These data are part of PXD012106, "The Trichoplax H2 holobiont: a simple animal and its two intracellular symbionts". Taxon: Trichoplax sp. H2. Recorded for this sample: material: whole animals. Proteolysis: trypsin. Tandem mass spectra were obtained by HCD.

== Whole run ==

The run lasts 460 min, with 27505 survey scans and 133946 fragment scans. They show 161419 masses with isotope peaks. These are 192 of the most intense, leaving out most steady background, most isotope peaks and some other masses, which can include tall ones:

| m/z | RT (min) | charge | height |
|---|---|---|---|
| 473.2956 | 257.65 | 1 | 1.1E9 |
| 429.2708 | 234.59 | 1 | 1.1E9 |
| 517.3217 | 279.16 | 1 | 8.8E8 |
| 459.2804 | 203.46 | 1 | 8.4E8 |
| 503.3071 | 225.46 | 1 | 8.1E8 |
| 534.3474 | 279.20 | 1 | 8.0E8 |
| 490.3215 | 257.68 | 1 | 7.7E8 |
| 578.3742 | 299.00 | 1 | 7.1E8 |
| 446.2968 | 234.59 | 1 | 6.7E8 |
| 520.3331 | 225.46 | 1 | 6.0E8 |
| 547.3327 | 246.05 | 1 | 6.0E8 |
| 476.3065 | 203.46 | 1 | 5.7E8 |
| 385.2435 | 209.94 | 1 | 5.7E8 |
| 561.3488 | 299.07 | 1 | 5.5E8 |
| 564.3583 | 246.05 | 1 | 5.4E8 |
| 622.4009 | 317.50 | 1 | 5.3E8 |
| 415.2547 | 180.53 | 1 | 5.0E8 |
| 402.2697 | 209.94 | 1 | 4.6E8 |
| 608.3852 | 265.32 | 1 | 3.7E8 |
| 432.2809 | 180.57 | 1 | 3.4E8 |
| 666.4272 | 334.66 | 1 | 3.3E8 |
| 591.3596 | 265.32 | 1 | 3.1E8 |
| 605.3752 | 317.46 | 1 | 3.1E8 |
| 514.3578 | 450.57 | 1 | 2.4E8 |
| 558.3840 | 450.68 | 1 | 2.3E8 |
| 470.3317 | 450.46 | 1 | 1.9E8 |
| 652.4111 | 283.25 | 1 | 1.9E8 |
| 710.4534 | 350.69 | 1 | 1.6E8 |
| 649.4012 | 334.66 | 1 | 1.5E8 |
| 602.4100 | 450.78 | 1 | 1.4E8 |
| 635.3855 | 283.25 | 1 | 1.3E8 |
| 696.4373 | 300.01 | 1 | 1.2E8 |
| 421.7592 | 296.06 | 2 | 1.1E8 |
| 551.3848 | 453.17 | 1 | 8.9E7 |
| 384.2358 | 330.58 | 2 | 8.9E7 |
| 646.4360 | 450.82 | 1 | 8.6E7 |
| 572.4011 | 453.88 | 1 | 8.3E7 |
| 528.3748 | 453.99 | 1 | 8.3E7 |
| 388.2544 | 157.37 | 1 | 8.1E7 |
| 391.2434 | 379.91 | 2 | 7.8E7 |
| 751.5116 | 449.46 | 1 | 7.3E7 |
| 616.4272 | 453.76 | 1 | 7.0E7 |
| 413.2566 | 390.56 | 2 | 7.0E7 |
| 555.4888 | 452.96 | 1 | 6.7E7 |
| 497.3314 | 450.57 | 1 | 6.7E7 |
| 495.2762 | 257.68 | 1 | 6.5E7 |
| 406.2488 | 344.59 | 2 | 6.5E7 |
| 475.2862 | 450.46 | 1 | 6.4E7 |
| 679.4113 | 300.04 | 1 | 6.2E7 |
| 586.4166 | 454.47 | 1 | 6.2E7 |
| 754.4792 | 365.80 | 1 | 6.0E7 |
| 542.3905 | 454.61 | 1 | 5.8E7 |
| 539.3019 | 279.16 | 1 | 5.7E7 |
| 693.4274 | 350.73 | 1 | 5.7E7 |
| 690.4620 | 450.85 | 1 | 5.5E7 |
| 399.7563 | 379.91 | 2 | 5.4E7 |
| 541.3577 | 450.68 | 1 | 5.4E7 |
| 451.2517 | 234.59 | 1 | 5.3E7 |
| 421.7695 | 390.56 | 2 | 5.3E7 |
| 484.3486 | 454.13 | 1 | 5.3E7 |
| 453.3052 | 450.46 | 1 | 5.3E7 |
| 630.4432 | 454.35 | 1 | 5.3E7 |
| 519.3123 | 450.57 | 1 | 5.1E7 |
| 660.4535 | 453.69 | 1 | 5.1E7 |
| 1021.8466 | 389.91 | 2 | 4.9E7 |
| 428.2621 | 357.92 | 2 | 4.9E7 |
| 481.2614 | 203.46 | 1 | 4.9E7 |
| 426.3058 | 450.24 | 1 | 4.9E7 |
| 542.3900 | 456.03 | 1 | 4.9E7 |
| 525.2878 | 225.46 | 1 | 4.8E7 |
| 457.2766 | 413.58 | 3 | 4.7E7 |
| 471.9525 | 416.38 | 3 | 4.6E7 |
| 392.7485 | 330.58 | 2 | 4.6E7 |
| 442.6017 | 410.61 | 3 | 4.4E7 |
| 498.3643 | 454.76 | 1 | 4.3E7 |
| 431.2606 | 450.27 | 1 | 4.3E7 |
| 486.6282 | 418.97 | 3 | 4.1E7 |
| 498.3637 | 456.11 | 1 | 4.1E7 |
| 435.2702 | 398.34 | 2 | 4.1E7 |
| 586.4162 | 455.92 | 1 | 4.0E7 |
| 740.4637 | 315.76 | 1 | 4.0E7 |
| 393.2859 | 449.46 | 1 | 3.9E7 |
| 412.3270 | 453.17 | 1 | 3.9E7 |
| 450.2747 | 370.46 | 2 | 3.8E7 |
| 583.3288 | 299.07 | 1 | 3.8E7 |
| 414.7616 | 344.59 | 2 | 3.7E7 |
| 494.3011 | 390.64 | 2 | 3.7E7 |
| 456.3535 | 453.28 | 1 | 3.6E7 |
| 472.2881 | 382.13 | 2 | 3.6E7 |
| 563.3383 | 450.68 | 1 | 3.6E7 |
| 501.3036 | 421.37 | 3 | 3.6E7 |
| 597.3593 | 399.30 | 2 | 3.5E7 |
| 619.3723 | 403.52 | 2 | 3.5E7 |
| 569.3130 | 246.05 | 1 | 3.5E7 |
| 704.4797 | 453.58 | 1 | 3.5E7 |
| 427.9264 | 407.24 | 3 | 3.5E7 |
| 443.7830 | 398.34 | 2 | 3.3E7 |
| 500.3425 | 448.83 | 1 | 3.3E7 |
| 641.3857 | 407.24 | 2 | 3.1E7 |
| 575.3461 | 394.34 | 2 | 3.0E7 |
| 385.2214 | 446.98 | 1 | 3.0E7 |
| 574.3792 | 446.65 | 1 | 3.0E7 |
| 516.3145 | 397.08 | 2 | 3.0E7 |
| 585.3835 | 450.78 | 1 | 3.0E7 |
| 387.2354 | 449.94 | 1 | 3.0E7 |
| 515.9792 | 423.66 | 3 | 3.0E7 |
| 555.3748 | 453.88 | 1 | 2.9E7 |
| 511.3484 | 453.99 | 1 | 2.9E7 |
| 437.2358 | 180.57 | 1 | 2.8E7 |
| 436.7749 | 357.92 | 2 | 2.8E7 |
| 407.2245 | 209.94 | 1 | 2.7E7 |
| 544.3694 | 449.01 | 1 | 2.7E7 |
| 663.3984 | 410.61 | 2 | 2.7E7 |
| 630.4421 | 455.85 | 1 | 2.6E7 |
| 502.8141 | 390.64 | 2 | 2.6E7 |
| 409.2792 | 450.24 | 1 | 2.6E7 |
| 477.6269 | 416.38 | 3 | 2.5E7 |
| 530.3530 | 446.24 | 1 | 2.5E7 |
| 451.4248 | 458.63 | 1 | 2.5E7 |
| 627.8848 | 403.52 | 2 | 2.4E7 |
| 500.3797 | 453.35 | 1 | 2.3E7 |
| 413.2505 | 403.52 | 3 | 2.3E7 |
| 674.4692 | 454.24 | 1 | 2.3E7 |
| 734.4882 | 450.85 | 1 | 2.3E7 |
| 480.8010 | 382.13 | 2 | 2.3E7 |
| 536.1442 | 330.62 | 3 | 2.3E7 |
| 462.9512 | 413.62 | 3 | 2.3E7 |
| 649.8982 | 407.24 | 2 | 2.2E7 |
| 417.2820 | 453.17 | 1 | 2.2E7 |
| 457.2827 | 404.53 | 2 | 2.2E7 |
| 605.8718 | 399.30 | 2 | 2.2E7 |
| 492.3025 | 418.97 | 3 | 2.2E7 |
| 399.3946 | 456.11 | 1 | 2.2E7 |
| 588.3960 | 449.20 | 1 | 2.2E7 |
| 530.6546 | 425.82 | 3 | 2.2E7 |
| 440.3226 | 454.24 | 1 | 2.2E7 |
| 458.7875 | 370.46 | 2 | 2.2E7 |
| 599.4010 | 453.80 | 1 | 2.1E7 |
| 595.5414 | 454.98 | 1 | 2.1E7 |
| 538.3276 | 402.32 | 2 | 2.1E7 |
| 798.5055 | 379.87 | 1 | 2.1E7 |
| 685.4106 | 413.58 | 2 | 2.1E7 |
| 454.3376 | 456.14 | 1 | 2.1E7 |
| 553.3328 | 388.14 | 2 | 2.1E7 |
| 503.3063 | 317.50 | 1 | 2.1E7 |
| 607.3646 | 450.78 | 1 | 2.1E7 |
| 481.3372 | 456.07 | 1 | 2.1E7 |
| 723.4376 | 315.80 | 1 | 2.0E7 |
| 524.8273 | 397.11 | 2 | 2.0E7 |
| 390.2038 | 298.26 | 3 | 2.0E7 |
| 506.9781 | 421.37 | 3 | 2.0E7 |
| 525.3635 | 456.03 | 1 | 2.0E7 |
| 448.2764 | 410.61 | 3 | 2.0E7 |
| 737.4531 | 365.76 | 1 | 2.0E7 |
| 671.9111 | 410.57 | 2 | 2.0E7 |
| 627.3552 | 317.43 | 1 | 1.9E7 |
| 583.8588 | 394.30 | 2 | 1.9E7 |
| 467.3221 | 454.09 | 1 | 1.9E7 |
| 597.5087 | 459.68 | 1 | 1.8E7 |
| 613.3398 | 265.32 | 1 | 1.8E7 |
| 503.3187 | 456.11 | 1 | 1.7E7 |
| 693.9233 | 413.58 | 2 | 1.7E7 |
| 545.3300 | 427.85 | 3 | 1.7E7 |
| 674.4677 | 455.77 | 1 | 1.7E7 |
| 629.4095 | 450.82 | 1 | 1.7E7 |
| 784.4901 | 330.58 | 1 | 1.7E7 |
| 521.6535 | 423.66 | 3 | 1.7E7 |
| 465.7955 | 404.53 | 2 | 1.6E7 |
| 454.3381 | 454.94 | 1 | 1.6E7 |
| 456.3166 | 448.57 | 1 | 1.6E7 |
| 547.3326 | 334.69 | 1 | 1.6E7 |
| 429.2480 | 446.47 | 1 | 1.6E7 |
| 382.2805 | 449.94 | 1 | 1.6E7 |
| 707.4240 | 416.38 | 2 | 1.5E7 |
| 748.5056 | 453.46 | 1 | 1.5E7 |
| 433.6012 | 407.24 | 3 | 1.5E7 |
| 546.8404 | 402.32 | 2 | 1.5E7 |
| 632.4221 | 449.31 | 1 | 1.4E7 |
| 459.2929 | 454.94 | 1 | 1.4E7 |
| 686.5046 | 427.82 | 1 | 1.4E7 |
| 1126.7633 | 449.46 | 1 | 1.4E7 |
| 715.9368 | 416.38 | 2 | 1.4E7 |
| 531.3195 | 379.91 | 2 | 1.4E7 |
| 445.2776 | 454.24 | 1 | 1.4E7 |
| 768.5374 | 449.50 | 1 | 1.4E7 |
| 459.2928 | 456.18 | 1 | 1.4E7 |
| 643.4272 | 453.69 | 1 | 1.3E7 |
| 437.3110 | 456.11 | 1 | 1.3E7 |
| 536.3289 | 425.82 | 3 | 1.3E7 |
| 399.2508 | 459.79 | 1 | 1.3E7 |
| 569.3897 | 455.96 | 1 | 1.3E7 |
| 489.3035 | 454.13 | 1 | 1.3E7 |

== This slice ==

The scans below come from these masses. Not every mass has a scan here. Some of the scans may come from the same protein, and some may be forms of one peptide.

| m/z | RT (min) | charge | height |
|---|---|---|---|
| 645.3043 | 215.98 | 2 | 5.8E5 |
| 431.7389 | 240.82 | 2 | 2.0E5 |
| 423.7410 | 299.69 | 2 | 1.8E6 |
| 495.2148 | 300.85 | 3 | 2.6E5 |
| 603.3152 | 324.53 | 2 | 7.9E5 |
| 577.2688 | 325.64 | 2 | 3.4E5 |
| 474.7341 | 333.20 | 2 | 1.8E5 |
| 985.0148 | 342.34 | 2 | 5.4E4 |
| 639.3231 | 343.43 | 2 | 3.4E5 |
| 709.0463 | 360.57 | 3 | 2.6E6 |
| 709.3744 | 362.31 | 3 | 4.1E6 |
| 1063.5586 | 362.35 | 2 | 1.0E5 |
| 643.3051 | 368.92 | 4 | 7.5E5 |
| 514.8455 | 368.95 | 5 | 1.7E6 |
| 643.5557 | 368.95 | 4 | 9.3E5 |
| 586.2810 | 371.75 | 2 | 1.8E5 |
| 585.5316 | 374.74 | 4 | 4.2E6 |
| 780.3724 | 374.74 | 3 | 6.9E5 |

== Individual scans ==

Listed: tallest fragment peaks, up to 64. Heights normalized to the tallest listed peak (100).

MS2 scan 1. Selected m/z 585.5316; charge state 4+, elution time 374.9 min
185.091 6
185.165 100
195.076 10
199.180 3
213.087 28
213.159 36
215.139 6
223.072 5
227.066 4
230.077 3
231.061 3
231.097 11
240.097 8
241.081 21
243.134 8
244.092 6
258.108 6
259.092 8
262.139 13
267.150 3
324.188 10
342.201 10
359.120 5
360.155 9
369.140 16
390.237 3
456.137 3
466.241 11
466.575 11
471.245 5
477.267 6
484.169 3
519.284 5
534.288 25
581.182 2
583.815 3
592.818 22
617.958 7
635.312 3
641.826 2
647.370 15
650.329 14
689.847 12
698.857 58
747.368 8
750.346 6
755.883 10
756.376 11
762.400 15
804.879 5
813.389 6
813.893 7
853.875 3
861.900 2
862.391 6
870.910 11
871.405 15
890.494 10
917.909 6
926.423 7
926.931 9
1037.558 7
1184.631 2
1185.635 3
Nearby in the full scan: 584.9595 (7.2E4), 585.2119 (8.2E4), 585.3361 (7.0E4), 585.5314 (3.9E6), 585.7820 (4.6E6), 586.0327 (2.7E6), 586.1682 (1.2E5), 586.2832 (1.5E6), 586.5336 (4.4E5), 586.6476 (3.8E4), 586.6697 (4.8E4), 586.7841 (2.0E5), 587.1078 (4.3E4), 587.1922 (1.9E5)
Fragment annotation:
  262.139 y_2
  390.237 y_3
  477.267 y_4
  534.288 y_5
  647.370 y_6
  324.188 y_6 2+
  762.400 y_7
  890.494 y_8
  1037.558 y_9
  519.284 y_9 2+
  1184.631 y_10
  592.818 y_10 2+
  650.329 y_11 2+
  698.857 y_12 2+
  466.241 y_12 3+
  755.883 y_13 2+
  813.389 y_14 2+
  870.910 y_15 2+
  213.159 b_2
  342.201 b_3
  471.245 b_4
  583.815 y_10-H2O 2+
  641.826 y_11-NH3 2+
  689.847 y_12-H2O 2+
  747.368 y_13-NH3 2+
  804.879 y_14-NH3 2+
  861.900 y_15-H2O 2+
  862.391 y_15-NH3 2+
  926.423 y_16-NH3 2+
  185.165 a_2
  185.091 int. PD-CO
  213.087 int. PD
  215.139 int. IE-CO
  230.077 int. DN
  231.061 int. DD
  231.097 int. EE-CO
  240.097 int. EQ-H2O
  241.081 int. EE-H2O
  243.134 int. IE
  244.092 int. QD
  258.108 int. EQ
  259.092 int. EE
  359.120 int. QDD
  360.155 int. PDF
  750.346 int. PDFFKD
  466.575 y_12 3+ 13C
  813.893 y_14 2+ 13C
  871.405 y_15 2+ 13C
  926.931 y_16-NH3 2+ 13C
  1185.635 y_10 13C
Peptide candidates:
#1 VIEEQDDNPDFFKDLGSKDK (0.99)
Source protein: HP domain-containing protein (TRIADDRAFT_54421, B3RRZ6, Trichoplax adhaerens)

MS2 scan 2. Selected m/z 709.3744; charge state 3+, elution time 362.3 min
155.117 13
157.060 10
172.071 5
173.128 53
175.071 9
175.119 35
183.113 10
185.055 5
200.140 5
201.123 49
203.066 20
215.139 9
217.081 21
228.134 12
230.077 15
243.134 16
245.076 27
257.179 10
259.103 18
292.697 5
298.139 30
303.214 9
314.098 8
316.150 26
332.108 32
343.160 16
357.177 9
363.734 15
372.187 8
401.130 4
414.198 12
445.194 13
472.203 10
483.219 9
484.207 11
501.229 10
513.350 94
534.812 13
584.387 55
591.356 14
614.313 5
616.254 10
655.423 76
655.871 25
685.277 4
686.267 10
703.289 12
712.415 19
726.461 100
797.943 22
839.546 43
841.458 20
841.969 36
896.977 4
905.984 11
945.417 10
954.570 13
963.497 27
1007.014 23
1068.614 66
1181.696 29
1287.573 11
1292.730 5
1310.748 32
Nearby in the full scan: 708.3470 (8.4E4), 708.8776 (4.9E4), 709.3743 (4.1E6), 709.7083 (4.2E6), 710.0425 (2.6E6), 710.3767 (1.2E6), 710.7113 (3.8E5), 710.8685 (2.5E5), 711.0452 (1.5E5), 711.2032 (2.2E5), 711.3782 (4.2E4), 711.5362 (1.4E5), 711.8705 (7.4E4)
Fragment annotation:
  175.119 y_1
  303.214 y_2
  513.350 y_4
  257.179 y_4 2+
  584.387 y_5
  292.697 y_5 2+
  655.423 y_6
  726.461 y_7
  363.734 y_7 2+
  839.546 y_8
  954.570 y_9
  1068.614 y_10
  534.812 y_10 2+
  1181.696 y_11
  591.356 y_11 2+
  1310.748 y_12
  655.871 y_12 2+
  712.415 y_13 2+
  797.943 y_15 2+
  841.458 y_16 2+
  905.984 y_17 2+
  963.497 y_18 2+
  1007.014 y_19 2+
  201.123 b_2
  316.150 b_3
  445.194 b_4
  703.289 b_7
  945.417 b_9
  1287.573 b_12
  200.140 y_3-NH3 2+
  1292.730 y_12-H2O
  896.977 y_17-H2O 2+
  183.113 b_2-H2O
  298.139 b_3-H2O
  685.277 b_7-H2O
  686.267 b_7-NH3
  173.128 a_2
  172.071 int. GN
  175.071 int. SD-CO
  185.055 int. SD-H2O
  203.066 int. SD
  215.139 int. IE-CO
  217.081 int. Q[Deamidated]S
  228.134 int. NI
  230.077 int. ND
  243.134 int. IE
  245.076 int. DQ[Deamidated]
  259.103 int. SGN
  314.098 int. SDQ[Deamidated]-H2O
  332.108 int. SDQ[Deamidated]
  343.160 int. IND
  357.177 int. NIE
  372.187 int. SGNI
  414.198 int. GNIE
  472.203 int. EIND
Peptide candidates:
#1 LSDQ[Deamidated]SGNIEINDIAAAPLKR (0.95)
Source protein: HP domain-containing protein (TRIADDRAFT_54421, B3RRZ6, Trichoplax adhaerens)

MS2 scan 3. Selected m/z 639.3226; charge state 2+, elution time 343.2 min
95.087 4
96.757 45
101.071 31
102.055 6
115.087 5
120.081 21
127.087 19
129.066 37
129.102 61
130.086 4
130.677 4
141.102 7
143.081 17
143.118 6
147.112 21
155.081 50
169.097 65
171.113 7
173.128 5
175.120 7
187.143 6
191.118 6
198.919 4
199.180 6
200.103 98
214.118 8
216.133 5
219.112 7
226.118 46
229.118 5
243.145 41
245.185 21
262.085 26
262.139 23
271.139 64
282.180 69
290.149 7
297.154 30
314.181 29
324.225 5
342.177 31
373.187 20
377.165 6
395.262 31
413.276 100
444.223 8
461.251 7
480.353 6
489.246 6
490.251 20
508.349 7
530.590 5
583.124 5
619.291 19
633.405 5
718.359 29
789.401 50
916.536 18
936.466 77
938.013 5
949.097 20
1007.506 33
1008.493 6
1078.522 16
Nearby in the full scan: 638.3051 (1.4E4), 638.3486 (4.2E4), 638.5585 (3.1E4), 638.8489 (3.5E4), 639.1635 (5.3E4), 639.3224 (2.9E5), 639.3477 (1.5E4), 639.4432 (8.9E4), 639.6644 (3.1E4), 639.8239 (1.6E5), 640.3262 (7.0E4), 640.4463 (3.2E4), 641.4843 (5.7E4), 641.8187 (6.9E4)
Fragment annotation:
  147.112 y_1
  262.139 y_2
  377.165 y_3
  490.251 y_4
  619.291 y_5
  718.359 y_6
  789.401 y_7
  936.466 y_8
  1007.506 y_9
  129.066 b_2
  200.103 b_3
  271.139 b_4
  342.177 b_5
  489.246 b_6
  129.102 y_1-H2O
  130.086 y_1-NH3
  101.071 a_2
  243.145 a_4
  314.181 a_5
  461.251 a_6
  115.087 int. AA-CO
  143.081 int. AA
  143.118 int. AV-CO
  171.113 int. AV
  191.118 int. AF-CO
  214.118 int. AAA
  219.112 int. AF
  229.118 int. VE
  290.149 int. AAF
  102.055 imm. E
  120.081 imm. F
Peptide candidates:
#1 GAAAAFAVELDDK (0.99)
Source protein: HP domain-containing protein (TRIADDRAFT_54421, B3RRZ6, Trichoplax adhaerens)

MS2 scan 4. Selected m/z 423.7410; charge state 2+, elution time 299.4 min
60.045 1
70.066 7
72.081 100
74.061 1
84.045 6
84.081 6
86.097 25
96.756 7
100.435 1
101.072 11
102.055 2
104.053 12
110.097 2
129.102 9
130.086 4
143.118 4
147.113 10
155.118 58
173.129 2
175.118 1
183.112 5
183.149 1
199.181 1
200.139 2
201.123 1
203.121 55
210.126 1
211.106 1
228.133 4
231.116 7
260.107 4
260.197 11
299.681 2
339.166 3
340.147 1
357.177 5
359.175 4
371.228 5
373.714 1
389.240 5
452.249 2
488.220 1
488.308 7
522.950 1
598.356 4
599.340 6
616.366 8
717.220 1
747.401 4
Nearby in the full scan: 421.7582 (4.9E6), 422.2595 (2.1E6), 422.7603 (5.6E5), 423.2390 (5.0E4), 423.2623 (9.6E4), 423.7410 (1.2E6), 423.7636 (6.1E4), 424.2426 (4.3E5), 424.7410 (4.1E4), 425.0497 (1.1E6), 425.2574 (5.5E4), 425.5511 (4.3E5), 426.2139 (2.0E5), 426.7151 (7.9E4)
Fragment annotation:
  147.113 y_1
  260.197 y_2
  389.240 y_3
  488.308 y_4
  616.366 y_5
  747.401 y_6
  231.116 b_2
  359.175 b_3
  129.102 y_1-H2O
  130.086 y_1-NH3
  371.228 y_3-H2O
  598.356 y_5-H2O
  599.340 y_5-NH3
  299.681 y_5-H2O 2+
  203.121 a_2
  200.139 int. QV-CO
  228.133 int. QV
  260.107 int. MQ
  339.166 int. QVE-H2O
  357.177 int. QVE
  488.220 int. MQVE
  72.081 imm. V
  84.045 imm. E-H2O
  84.081 imm. K-NH3
  86.097 imm. L/I
  101.072 imm. Q
  102.055 imm. E
  104.053 imm. M
Peptide candidates:
#1 VMQVELK (0.99)
Source protein: HP domain-containing protein (TRIADDRAFT_54421, B3RRZ6, Trichoplax adhaerens)

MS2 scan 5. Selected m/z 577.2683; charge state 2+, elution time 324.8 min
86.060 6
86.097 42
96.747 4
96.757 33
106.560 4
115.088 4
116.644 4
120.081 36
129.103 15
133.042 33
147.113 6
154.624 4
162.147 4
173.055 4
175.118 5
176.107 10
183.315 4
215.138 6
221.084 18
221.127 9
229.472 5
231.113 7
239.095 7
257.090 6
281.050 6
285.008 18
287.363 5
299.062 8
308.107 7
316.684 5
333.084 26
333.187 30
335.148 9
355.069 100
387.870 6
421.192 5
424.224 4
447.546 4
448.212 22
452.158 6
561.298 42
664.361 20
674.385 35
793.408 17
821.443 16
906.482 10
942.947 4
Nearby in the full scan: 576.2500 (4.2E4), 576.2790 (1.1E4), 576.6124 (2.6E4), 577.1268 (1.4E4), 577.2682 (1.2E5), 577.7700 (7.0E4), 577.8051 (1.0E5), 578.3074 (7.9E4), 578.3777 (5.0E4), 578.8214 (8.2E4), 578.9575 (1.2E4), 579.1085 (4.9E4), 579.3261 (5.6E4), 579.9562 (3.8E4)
Fragment annotation:
  175.118 y_1
  333.187 y_3
  448.212 y_4
  561.298 y_5
  674.385 y_6
  821.443 y_7
  173.055 b_2
  333.084 b_3
  421.192 int. C[Carbamidomethyl]FI
  86.097 imm. L/I
  120.081 imm. F
  133.042 imm. C(cam)
Peptide candidates:
#1 GDC[Carbamidomethyl]FILDTGR (0.99)
Source protein: HP domain-containing protein (TRIADDRAFT_54421, B3RRZ6, Trichoplax adhaerens)

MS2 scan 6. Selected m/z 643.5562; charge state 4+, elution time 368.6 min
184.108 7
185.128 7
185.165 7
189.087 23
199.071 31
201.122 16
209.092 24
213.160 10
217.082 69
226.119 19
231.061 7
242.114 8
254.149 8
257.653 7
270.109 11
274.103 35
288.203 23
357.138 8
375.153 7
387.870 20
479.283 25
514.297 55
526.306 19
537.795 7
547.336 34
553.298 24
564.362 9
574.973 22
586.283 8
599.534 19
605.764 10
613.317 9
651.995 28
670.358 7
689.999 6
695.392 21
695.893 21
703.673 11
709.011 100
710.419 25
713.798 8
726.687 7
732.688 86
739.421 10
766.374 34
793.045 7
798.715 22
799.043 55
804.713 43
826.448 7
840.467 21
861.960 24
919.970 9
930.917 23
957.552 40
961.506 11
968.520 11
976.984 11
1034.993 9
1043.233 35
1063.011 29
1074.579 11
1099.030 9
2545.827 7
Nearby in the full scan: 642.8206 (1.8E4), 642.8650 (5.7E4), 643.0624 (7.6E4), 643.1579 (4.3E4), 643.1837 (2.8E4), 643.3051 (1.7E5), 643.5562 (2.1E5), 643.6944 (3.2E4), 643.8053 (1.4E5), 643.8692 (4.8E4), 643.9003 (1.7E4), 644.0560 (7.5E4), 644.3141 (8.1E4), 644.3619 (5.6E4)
Fragment annotation:
  526.306 y_4
  739.421 y_6
  840.467 y_7
  968.520 y_8
  553.298 y_9 2+
  695.392 y_11 2+
  826.448 y_13 2+
  861.960 y_14 2+
  574.973 y_14 3+
  613.317 y_15 3+
  976.984 y_16 2+
  689.999 y_17 3+
  1063.011 y_18 2+
  709.011 y_18 3+
  732.688 y_19 3+
  766.374 y_20 3+
  804.713 y_21 3+
  274.103 b_3
  375.153 b_4
  357.138 b_4-H2O
  695.893 y_11 2+ 13C
Peptide candidates:
#1 SADTAGDDDAFDRKHQTNVTLHR with an M+1 precursor (0.99)
Source protein: HP domain-containing protein (TRIADDRAFT_54421, B3RRZ6, Trichoplax adhaerens)

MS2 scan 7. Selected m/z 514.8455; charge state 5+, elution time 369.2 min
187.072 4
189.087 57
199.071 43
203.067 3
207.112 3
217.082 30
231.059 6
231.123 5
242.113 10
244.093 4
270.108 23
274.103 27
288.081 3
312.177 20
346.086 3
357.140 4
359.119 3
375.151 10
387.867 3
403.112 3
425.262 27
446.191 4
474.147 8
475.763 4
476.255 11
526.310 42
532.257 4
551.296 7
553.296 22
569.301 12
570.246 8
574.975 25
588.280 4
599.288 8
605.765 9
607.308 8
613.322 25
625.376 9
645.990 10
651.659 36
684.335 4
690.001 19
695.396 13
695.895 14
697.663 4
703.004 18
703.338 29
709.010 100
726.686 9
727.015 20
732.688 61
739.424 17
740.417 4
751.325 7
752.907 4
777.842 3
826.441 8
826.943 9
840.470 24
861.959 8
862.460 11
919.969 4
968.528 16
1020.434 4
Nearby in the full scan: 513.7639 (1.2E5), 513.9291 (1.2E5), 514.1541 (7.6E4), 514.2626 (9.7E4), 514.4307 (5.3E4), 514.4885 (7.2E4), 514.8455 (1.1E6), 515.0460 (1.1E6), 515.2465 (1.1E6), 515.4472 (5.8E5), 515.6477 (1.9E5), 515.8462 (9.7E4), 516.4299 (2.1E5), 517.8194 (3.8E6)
Fragment annotation:
  312.177 y_2
  425.262 y_3
  526.310 y_4
  625.376 y_5
  739.424 y_6
  840.470 y_7
  968.528 y_8
  553.296 y_9 2+
  695.396 y_11 2+
  752.907 y_12 2+
  826.441 y_13 2+
  551.296 y_13 3+
  861.959 y_14 2+
  574.975 y_14 3+
  613.322 y_15 3+
  651.659 y_16 3+
  690.001 y_17 3+
  709.010 y_18 3+
  732.688 y_19 3+
  274.103 b_3
  375.151 b_4
  446.191 b_5
  475.763 y_8-H2O 2+
  476.255 y_8-NH3 2+
  357.140 b_4-H2O
  187.072 int. AD
  189.087 int. DT-CO
  199.071 int. DT-H2O
  203.067 int. DD-CO
  217.082 int. DT
  231.059 int. DD
  244.093 int. AGD
  288.081 int. GDD
  346.086 int. DDD
  359.119 int. AGDD
  403.112 int. GDDD
  695.895 y_11 2+ 13C
  826.943 y_13 2+ 13C
  862.460 y_14 2+ 13C
Peptide candidates:
#1 SADTAGDDDAFDRKHQTNVTLHR (0.99)
Source protein: HP domain-containing protein (TRIADDRAFT_54421, B3RRZ6, Trichoplax adhaerens)

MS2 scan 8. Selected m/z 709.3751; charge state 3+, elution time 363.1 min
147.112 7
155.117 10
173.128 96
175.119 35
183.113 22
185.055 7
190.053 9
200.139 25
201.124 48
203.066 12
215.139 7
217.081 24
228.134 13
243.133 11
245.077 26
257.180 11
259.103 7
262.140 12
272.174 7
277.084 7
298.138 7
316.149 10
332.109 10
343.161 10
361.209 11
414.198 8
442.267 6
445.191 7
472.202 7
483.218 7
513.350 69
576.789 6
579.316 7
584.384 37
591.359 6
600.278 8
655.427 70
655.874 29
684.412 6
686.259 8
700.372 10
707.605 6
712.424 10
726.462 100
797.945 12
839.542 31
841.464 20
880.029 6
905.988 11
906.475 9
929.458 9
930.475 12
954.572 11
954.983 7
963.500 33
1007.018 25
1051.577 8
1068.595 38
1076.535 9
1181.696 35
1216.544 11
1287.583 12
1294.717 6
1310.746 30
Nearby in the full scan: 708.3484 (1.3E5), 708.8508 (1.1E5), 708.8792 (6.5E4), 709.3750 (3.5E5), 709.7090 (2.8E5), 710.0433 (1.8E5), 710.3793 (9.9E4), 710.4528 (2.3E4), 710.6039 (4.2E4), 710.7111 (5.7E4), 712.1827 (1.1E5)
The same precursor as scan 2. Shared peaks include that scan's y_12, y_12 2+, y_13 2+, y_15 2+, y_16 2+, y_17 2+, y_18 2+ and y_19 2+.
Fragment annotation:
  175.119 y_1
  513.350 y_4
  257.180 y_4 2+
  584.384 y_5
  655.427 y_6
  726.462 y_7
  839.542 y_8
  954.572 y_9
  1068.595 y_10
  1181.696 y_11
  591.359 y_11 2+
  1310.746 y_12
  655.874 y_12 2+
  712.424 y_13 2+
  797.945 y_15 2+
  841.464 y_16 2+
  905.988 y_17 2+
  963.500 y_18 2+
  1007.018 y_19 2+
  201.124 b_2
  316.149 b_3
  445.191 b_4
  1287.583 b_12
  200.139 y_3-NH3 2+
  1051.577 y_10-NH3
  954.983 y_18-NH3 2+
  183.113 b_2-H2O
  298.138 b_3-H2O
  686.259 b_7-NH3
  173.128 a_2
  185.055 int. SD-H2O
  203.066 int. SD
  215.139 int. IE-CO
  217.081 int. Q[Deamidated]S
  228.134 int. NI
  243.133 int. IE
  245.077 int. DQ[Deamidated]
  259.103 int. SGN
  332.109 int. SDQ[Deamidated]
  343.161 int. IND
  414.198 int. GNIE
  472.202 int. EIND
Peptide candidates:
#1 LSDQ[Deamidated]SGNIEINDIAAAPLKR (0.99)
Source protein: HP domain-containing protein (TRIADDRAFT_54421, B3RRZ6, Trichoplax adhaerens)

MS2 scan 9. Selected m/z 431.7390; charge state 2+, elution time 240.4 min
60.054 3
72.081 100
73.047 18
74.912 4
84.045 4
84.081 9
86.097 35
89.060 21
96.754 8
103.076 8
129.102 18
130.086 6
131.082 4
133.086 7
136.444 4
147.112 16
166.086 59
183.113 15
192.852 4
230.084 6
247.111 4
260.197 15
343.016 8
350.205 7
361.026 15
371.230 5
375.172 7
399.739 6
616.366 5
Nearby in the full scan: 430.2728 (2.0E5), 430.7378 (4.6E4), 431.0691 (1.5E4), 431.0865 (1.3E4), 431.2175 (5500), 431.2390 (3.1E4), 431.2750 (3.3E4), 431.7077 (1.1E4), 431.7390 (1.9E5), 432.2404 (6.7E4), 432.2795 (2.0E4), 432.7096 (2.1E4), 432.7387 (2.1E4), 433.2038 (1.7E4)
Against scan 4, this peptide measures about 16.00 Da heavier. Shared peaks include that scan's y_1, y_2 and y_5. Shifted by that mass: that scan's b_2 to 247.111, b_3 to 375.172.
Fragment annotation:
  147.112 y_1
  260.197 y_2
  616.366 y_5
  247.111 b_2
  375.172 b_3
  129.102 y_1-H2O
  130.086 y_1-NH3
  371.230 y_3-H2O
  183.113 b_2-CH4SO
  399.739 parent-CH4SO 2+
  72.081 imm. V
  84.045 imm. E-H2O
  84.081 imm. K-NH3
  86.097 imm. L/I
Peptide candidates:
#1 VM[Oxidation]QVELK (0.95)
Source protein: HP domain-containing protein (TRIADDRAFT_54421, B3RRZ6, Trichoplax adhaerens)

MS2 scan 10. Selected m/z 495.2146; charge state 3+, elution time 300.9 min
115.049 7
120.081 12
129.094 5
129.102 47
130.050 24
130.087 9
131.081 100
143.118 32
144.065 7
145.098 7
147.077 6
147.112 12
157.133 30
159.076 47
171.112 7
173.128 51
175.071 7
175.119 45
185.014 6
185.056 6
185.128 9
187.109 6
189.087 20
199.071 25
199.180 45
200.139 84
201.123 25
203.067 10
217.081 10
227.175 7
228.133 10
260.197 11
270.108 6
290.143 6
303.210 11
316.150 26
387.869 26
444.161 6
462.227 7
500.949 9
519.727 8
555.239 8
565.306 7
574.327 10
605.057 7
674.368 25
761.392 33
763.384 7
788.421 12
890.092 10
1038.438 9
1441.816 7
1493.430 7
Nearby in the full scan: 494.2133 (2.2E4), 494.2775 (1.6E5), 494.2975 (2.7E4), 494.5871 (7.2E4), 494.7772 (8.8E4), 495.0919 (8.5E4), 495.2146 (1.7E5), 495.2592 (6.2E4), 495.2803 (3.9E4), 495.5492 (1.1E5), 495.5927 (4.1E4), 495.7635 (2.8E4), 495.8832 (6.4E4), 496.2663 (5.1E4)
Fragment annotation:
  147.112 y_1
  303.210 y_2
  565.306 y_4
  1038.438 y_9
  519.727 y_9 2+
  555.239 y_10 2+
  159.076 b_2
  129.102 y_1-H2O
  130.087 y_1-NH3
  131.081 a_2
  120.081 imm. F
Peptide candidates:
#1 SADTAGDDDAFDRK (0.90)
Source protein: HP domain-containing protein (TRIADDRAFT_54421, B3RRZ6, Trichoplax adhaerens)

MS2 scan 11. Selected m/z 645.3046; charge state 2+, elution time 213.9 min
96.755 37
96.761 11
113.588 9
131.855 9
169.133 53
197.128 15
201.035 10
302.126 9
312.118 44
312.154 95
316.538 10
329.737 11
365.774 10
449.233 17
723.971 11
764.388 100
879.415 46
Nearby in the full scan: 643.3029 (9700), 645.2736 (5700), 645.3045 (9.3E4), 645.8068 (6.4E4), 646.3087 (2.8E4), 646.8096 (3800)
Fragment annotation:
  449.233 y_5
  764.388 y_8
  879.415 y_9
  312.118 b_3
  169.133 int. PV-CO
  197.128 int. PV
  312.154 int. DPV
Peptide candidates:
#1 [Acetyl]-GDPVDPAFASSGK (0.90)
Source protein: HP domain-containing protein (TRIADDRAFT_54421, B3RRZ6, Trichoplax adhaerens)

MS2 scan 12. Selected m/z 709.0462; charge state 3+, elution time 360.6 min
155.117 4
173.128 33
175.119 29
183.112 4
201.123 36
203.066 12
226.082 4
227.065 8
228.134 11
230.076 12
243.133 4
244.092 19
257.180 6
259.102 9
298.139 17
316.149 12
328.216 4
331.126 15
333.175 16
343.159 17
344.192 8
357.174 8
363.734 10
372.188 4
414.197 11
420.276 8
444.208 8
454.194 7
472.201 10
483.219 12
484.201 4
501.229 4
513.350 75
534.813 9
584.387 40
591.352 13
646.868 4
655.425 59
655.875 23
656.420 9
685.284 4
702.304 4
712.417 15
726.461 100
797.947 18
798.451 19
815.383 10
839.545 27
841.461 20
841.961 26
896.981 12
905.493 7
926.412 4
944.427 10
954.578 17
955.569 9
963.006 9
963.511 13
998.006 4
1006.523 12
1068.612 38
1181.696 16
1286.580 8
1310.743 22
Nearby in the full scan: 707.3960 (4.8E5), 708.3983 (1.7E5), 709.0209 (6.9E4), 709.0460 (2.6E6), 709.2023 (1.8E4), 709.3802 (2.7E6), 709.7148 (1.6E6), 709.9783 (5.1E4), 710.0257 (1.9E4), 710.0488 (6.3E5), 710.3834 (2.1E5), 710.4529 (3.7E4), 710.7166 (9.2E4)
Relative to scan 2, this peptide measures about 0.98 Da lighter. Recurring here: that scan's y_10 2+, y_11, y_11 2+, y_12, y_12 2+, y_13 2+, y_15 2+ and y_16 2+. Moved by the same mass, divided by the ion's charge: scan 2's b_4 to 444.208, b_7 to 702.304, b_9 to 944.427, b_12 to 1286.580, y_17 2+ to 905.493.
Fragment annotation:
  175.119 y_1
  513.350 y_4
  257.180 y_4 2+
  584.387 y_5
  655.425 y_6
  328.216 y_6 2+
  726.461 y_7
  363.734 y_7 2+
  839.545 y_8
  420.276 y_8 2+
  954.578 y_9
  1068.612 y_10
  534.813 y_10 2+
  1181.696 y_11
  591.352 y_11 2+
  1310.743 y_12
  655.875 y_12 2+
  712.417 y_13 2+
  797.947 y_15 2+
  841.461 y_16 2+
  905.493 y_17 2+
  963.006 y_18 2+
  1006.523 y_19 2+
  201.123 b_2
  316.149 b_3
  444.208 b_4
  702.304 b_7
  815.383 b_8
  944.427 b_9
  1286.580 b_12
  646.868 y_12-H2O 2+
  896.981 y_17-NH3 2+
  998.006 y_19-NH3 2+
  183.112 b_2-H2O
  298.139 b_3-H2O
  685.284 b_7-NH3
  926.412 b_9-H2O
  173.128 a_2
  203.066 int. SD
  228.134 int. NI
  230.076 int. ND
  243.133 int. IE
  244.092 int. DQ
  259.102 int. SGN
  331.126 int. SDQ
  343.159 int. IND
  357.174 int. NIE
  372.188 int. SGNI
  414.197 int. GNIE
  472.201 int. EIND
  798.451 y_15 2+ 13C
  841.961 y_16 2+ 13C
  963.511 y_18 2+ 13C
Peptide candidates:
#1 LSDQSGNIEINDIAAAPLKR (0.99)
Source protein: HP domain-containing protein (TRIADDRAFT_54421, B3RRZ6, Trichoplax adhaerens)

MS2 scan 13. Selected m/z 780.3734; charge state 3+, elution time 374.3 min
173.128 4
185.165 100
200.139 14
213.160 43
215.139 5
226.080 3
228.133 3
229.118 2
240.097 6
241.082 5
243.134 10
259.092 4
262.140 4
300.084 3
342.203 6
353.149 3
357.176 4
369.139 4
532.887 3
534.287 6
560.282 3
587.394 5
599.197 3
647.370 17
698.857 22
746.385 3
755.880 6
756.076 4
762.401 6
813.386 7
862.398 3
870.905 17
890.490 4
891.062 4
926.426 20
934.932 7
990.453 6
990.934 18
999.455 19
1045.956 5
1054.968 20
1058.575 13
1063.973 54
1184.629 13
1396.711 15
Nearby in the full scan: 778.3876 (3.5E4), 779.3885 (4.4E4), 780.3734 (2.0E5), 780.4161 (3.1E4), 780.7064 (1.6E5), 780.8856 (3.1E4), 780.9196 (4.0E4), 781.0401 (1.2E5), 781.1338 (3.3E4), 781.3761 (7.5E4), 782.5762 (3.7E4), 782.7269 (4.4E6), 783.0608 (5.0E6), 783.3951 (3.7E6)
The same neutral mass as scan 1, at another charge. Recurring here: scan 1's y_6, y_7, y_8, y_10, y_12 2+, y_13 2+, y_14 2+ and y_15 2+.
Fragment annotation:
  262.140 y_2
  534.287 y_5
  647.370 y_6
  762.401 y_7
  890.490 y_8
  1184.629 y_10
  1396.711 y_12
  698.857 y_12 2+
  755.880 y_13 2+
  813.386 y_14 2+
  870.905 y_15 2+
  934.932 y_16 2+
  999.455 y_17 2+
  1063.973 y_18 2+
  213.160 b_2
  342.203 b_3
  862.398 y_15-NH3 2+
  926.426 y_16-NH3 2+
  990.453 y_17-H2O 2+
  990.934 y_17-NH3 2+
  1054.968 y_18-H2O 2+
  185.165 a_2
  215.139 int. IE-CO
  229.118 int. DL
  241.082 int. EE-H2O
  243.134 int. IE
  259.092 int. EE
Peptide candidates:
#1 VIEEQDDNPDFFKDLGSKDK (0.99)
Source protein: HP domain-containing protein (TRIADDRAFT_54421, B3RRZ6, Trichoplax adhaerens)

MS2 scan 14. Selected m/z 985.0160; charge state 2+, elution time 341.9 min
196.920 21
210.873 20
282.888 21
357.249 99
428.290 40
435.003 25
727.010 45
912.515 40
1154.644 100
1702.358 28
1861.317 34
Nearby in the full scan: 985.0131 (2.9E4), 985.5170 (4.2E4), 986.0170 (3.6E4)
Compared with scan 12, this peptide measures about 156.10 Da lighter. Shifted by that mass: scan 12's y_4 to 357.249 (y_3 here), y_5 to 428.290 (y_4 here), y_10 to 912.515 (y_9 here), y_12 to 1154.644 (y_11 here).
Fragment annotation:
  357.249 y_3
  428.290 y_4
  912.515 y_9
  1154.644 y_11
Peptide candidates:
#1 LSDQSGNIEINDIAAAPLK (0.60)
Source protein: HP domain-containing protein (TRIADDRAFT_54421, B3RRZ6, Trichoplax adhaerens), if the peptide is right

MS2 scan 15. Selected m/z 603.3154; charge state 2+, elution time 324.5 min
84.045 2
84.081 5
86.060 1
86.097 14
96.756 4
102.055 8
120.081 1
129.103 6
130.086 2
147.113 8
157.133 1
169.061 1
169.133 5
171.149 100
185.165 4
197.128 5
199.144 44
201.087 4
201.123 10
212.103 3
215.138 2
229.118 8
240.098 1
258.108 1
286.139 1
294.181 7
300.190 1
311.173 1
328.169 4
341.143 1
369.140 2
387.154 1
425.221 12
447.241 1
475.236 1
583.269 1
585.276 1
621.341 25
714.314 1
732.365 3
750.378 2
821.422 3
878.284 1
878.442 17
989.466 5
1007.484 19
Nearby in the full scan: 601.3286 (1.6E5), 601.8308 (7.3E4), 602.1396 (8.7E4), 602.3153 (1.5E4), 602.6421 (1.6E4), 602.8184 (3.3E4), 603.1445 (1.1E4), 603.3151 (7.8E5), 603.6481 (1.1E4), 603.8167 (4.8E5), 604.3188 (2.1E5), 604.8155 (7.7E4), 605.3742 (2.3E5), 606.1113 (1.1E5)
Fragment annotation:
  147.113 y_1
  294.181 y_2
  425.221 y_3
  621.341 y_5
  311.173 y_5 2+
  750.378 y_6
  821.422 y_7
  878.442 y_8
  1007.484 y_9
  199.144 b_2
  129.103 y_1-H2O
  130.086 y_1-NH3
  989.466 y_9-H2O
  171.149 a_2
  300.190 a_3
  169.133 int. PV-CO
  197.128 int. PV
  201.087 int. AE
  201.123 int. VE-CO
  229.118 int. VE
  240.098 int. EGA-H2O
  258.108 int. EGA
  286.139 int. VEG
  328.169 int. PVM
  475.236 int. PVMF
  84.045 imm. E-H2O
  84.081 imm. K-NH3
  102.055 imm. E
  120.081 imm. F
Peptide candidates:
#1 VVEGAEPVMFK (0.99)
Source protein: HP domain-containing protein (TRIADDRAFT_54421, B3RRZ6, Trichoplax adhaerens)

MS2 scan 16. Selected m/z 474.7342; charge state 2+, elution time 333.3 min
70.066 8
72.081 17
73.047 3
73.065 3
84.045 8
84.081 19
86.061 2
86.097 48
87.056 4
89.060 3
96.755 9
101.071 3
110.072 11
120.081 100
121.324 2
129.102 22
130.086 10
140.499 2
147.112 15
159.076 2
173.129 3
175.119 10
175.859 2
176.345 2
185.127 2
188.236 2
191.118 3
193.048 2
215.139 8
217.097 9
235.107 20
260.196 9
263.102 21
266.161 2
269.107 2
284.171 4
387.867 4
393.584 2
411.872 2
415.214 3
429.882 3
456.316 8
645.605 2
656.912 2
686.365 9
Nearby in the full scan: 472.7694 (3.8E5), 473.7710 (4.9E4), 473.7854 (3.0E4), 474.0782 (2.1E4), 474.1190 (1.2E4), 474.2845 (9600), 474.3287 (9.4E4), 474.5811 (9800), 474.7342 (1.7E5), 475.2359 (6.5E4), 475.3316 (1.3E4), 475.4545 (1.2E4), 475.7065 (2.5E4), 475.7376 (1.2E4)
Fragment annotation:
  147.112 y_1
  284.171 y_2
  415.214 y_3
  686.365 y_6
  263.102 b_2
  129.102 y_1-H2O
  130.086 y_1-NH3
  266.161 y_2-H2O
  235.107 a_2
  159.076 int. AS
  269.107 int. MH
  84.081 imm. K-NH3
  86.097 imm. L/I
  110.072 imm. H
  120.081 imm. F
Peptide candidates:
#1 FDASIMHK (0.90)
Source protein: HP domain-containing protein (TRIADDRAFT_54421, B3RRZ6, Trichoplax adhaerens)

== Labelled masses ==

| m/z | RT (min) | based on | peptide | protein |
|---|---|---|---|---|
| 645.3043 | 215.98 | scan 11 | [Acetyl]-GDPVDPAFASSGK | HP domain-containing protein (B3RRZ6) |
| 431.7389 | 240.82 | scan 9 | VM[Oxidation]QVELK | HP domain-containing protein (B3RRZ6) |
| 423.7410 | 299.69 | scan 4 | VMQVELK | HP domain-containing protein (B3RRZ6) |
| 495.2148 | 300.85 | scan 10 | SADTAGDDDAFDRK | HP domain-containing protein (B3RRZ6) |
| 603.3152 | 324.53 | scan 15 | VVEGAEPVMFK | HP domain-containing protein (B3RRZ6) |
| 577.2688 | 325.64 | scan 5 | GDC[Carbamidomethyl]FILDTGR | HP domain-containing protein (B3RRZ6) |
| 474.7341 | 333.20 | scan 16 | FDASIMHK | HP domain-containing protein (B3RRZ6) |
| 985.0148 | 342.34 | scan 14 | LSDQSGNIEINDIAAAPLK (uncertain) | HP domain-containing protein (B3RRZ6), if the peptide is right |
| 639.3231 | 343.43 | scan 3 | GAAAAFAVELDDK | HP domain-containing protein (B3RRZ6) |
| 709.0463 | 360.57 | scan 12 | LSDQSGNIEINDIAAAPLKR | HP domain-containing protein (B3RRZ6) |
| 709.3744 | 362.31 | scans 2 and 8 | LSDQ[Deamidated]SGNIEINDIAAAPLKR | HP domain-containing protein (B3RRZ6) |
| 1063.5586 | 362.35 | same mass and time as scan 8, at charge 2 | LSDQ[Deamidated]SGNIEINDIAAAPLKR | HP domain-containing protein (B3RRZ6) |
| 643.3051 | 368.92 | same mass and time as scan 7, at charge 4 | SADTAGDDDAFDRKHQTNVTLHR | HP domain-containing protein (B3RRZ6) |
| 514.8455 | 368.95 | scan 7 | SADTAGDDDAFDRKHQTNVTLHR | HP domain-containing protein (B3RRZ6) |
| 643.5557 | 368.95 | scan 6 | SADTAGDDDAFDRKHQTNVTLHR with an M+1 precursor | HP domain-containing protein (B3RRZ6) |
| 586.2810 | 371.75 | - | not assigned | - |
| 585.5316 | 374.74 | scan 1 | VIEEQDDNPDFFKDLGSKDK | HP domain-containing protein (B3RRZ6) |
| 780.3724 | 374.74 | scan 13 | VIEEQDDNPDFFKDLGSKDK | HP domain-containing protein (B3RRZ6) |

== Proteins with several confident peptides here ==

- Scans 1, 2, 3, 4, 5, 6, 7, 8, 9, 10, 11, 12, 13, 15 and 16: 10 peptides of HP domain-containing protein (TRIADDRAFT_54421, B3RRZ6, Trichoplax adhaerens). These scans cover residues 2-14, 171-177, 184-193, 231-250, 254-296, 352-362, 393-400 and 474-486 of its 834 residues. Scan 14 may belong here too.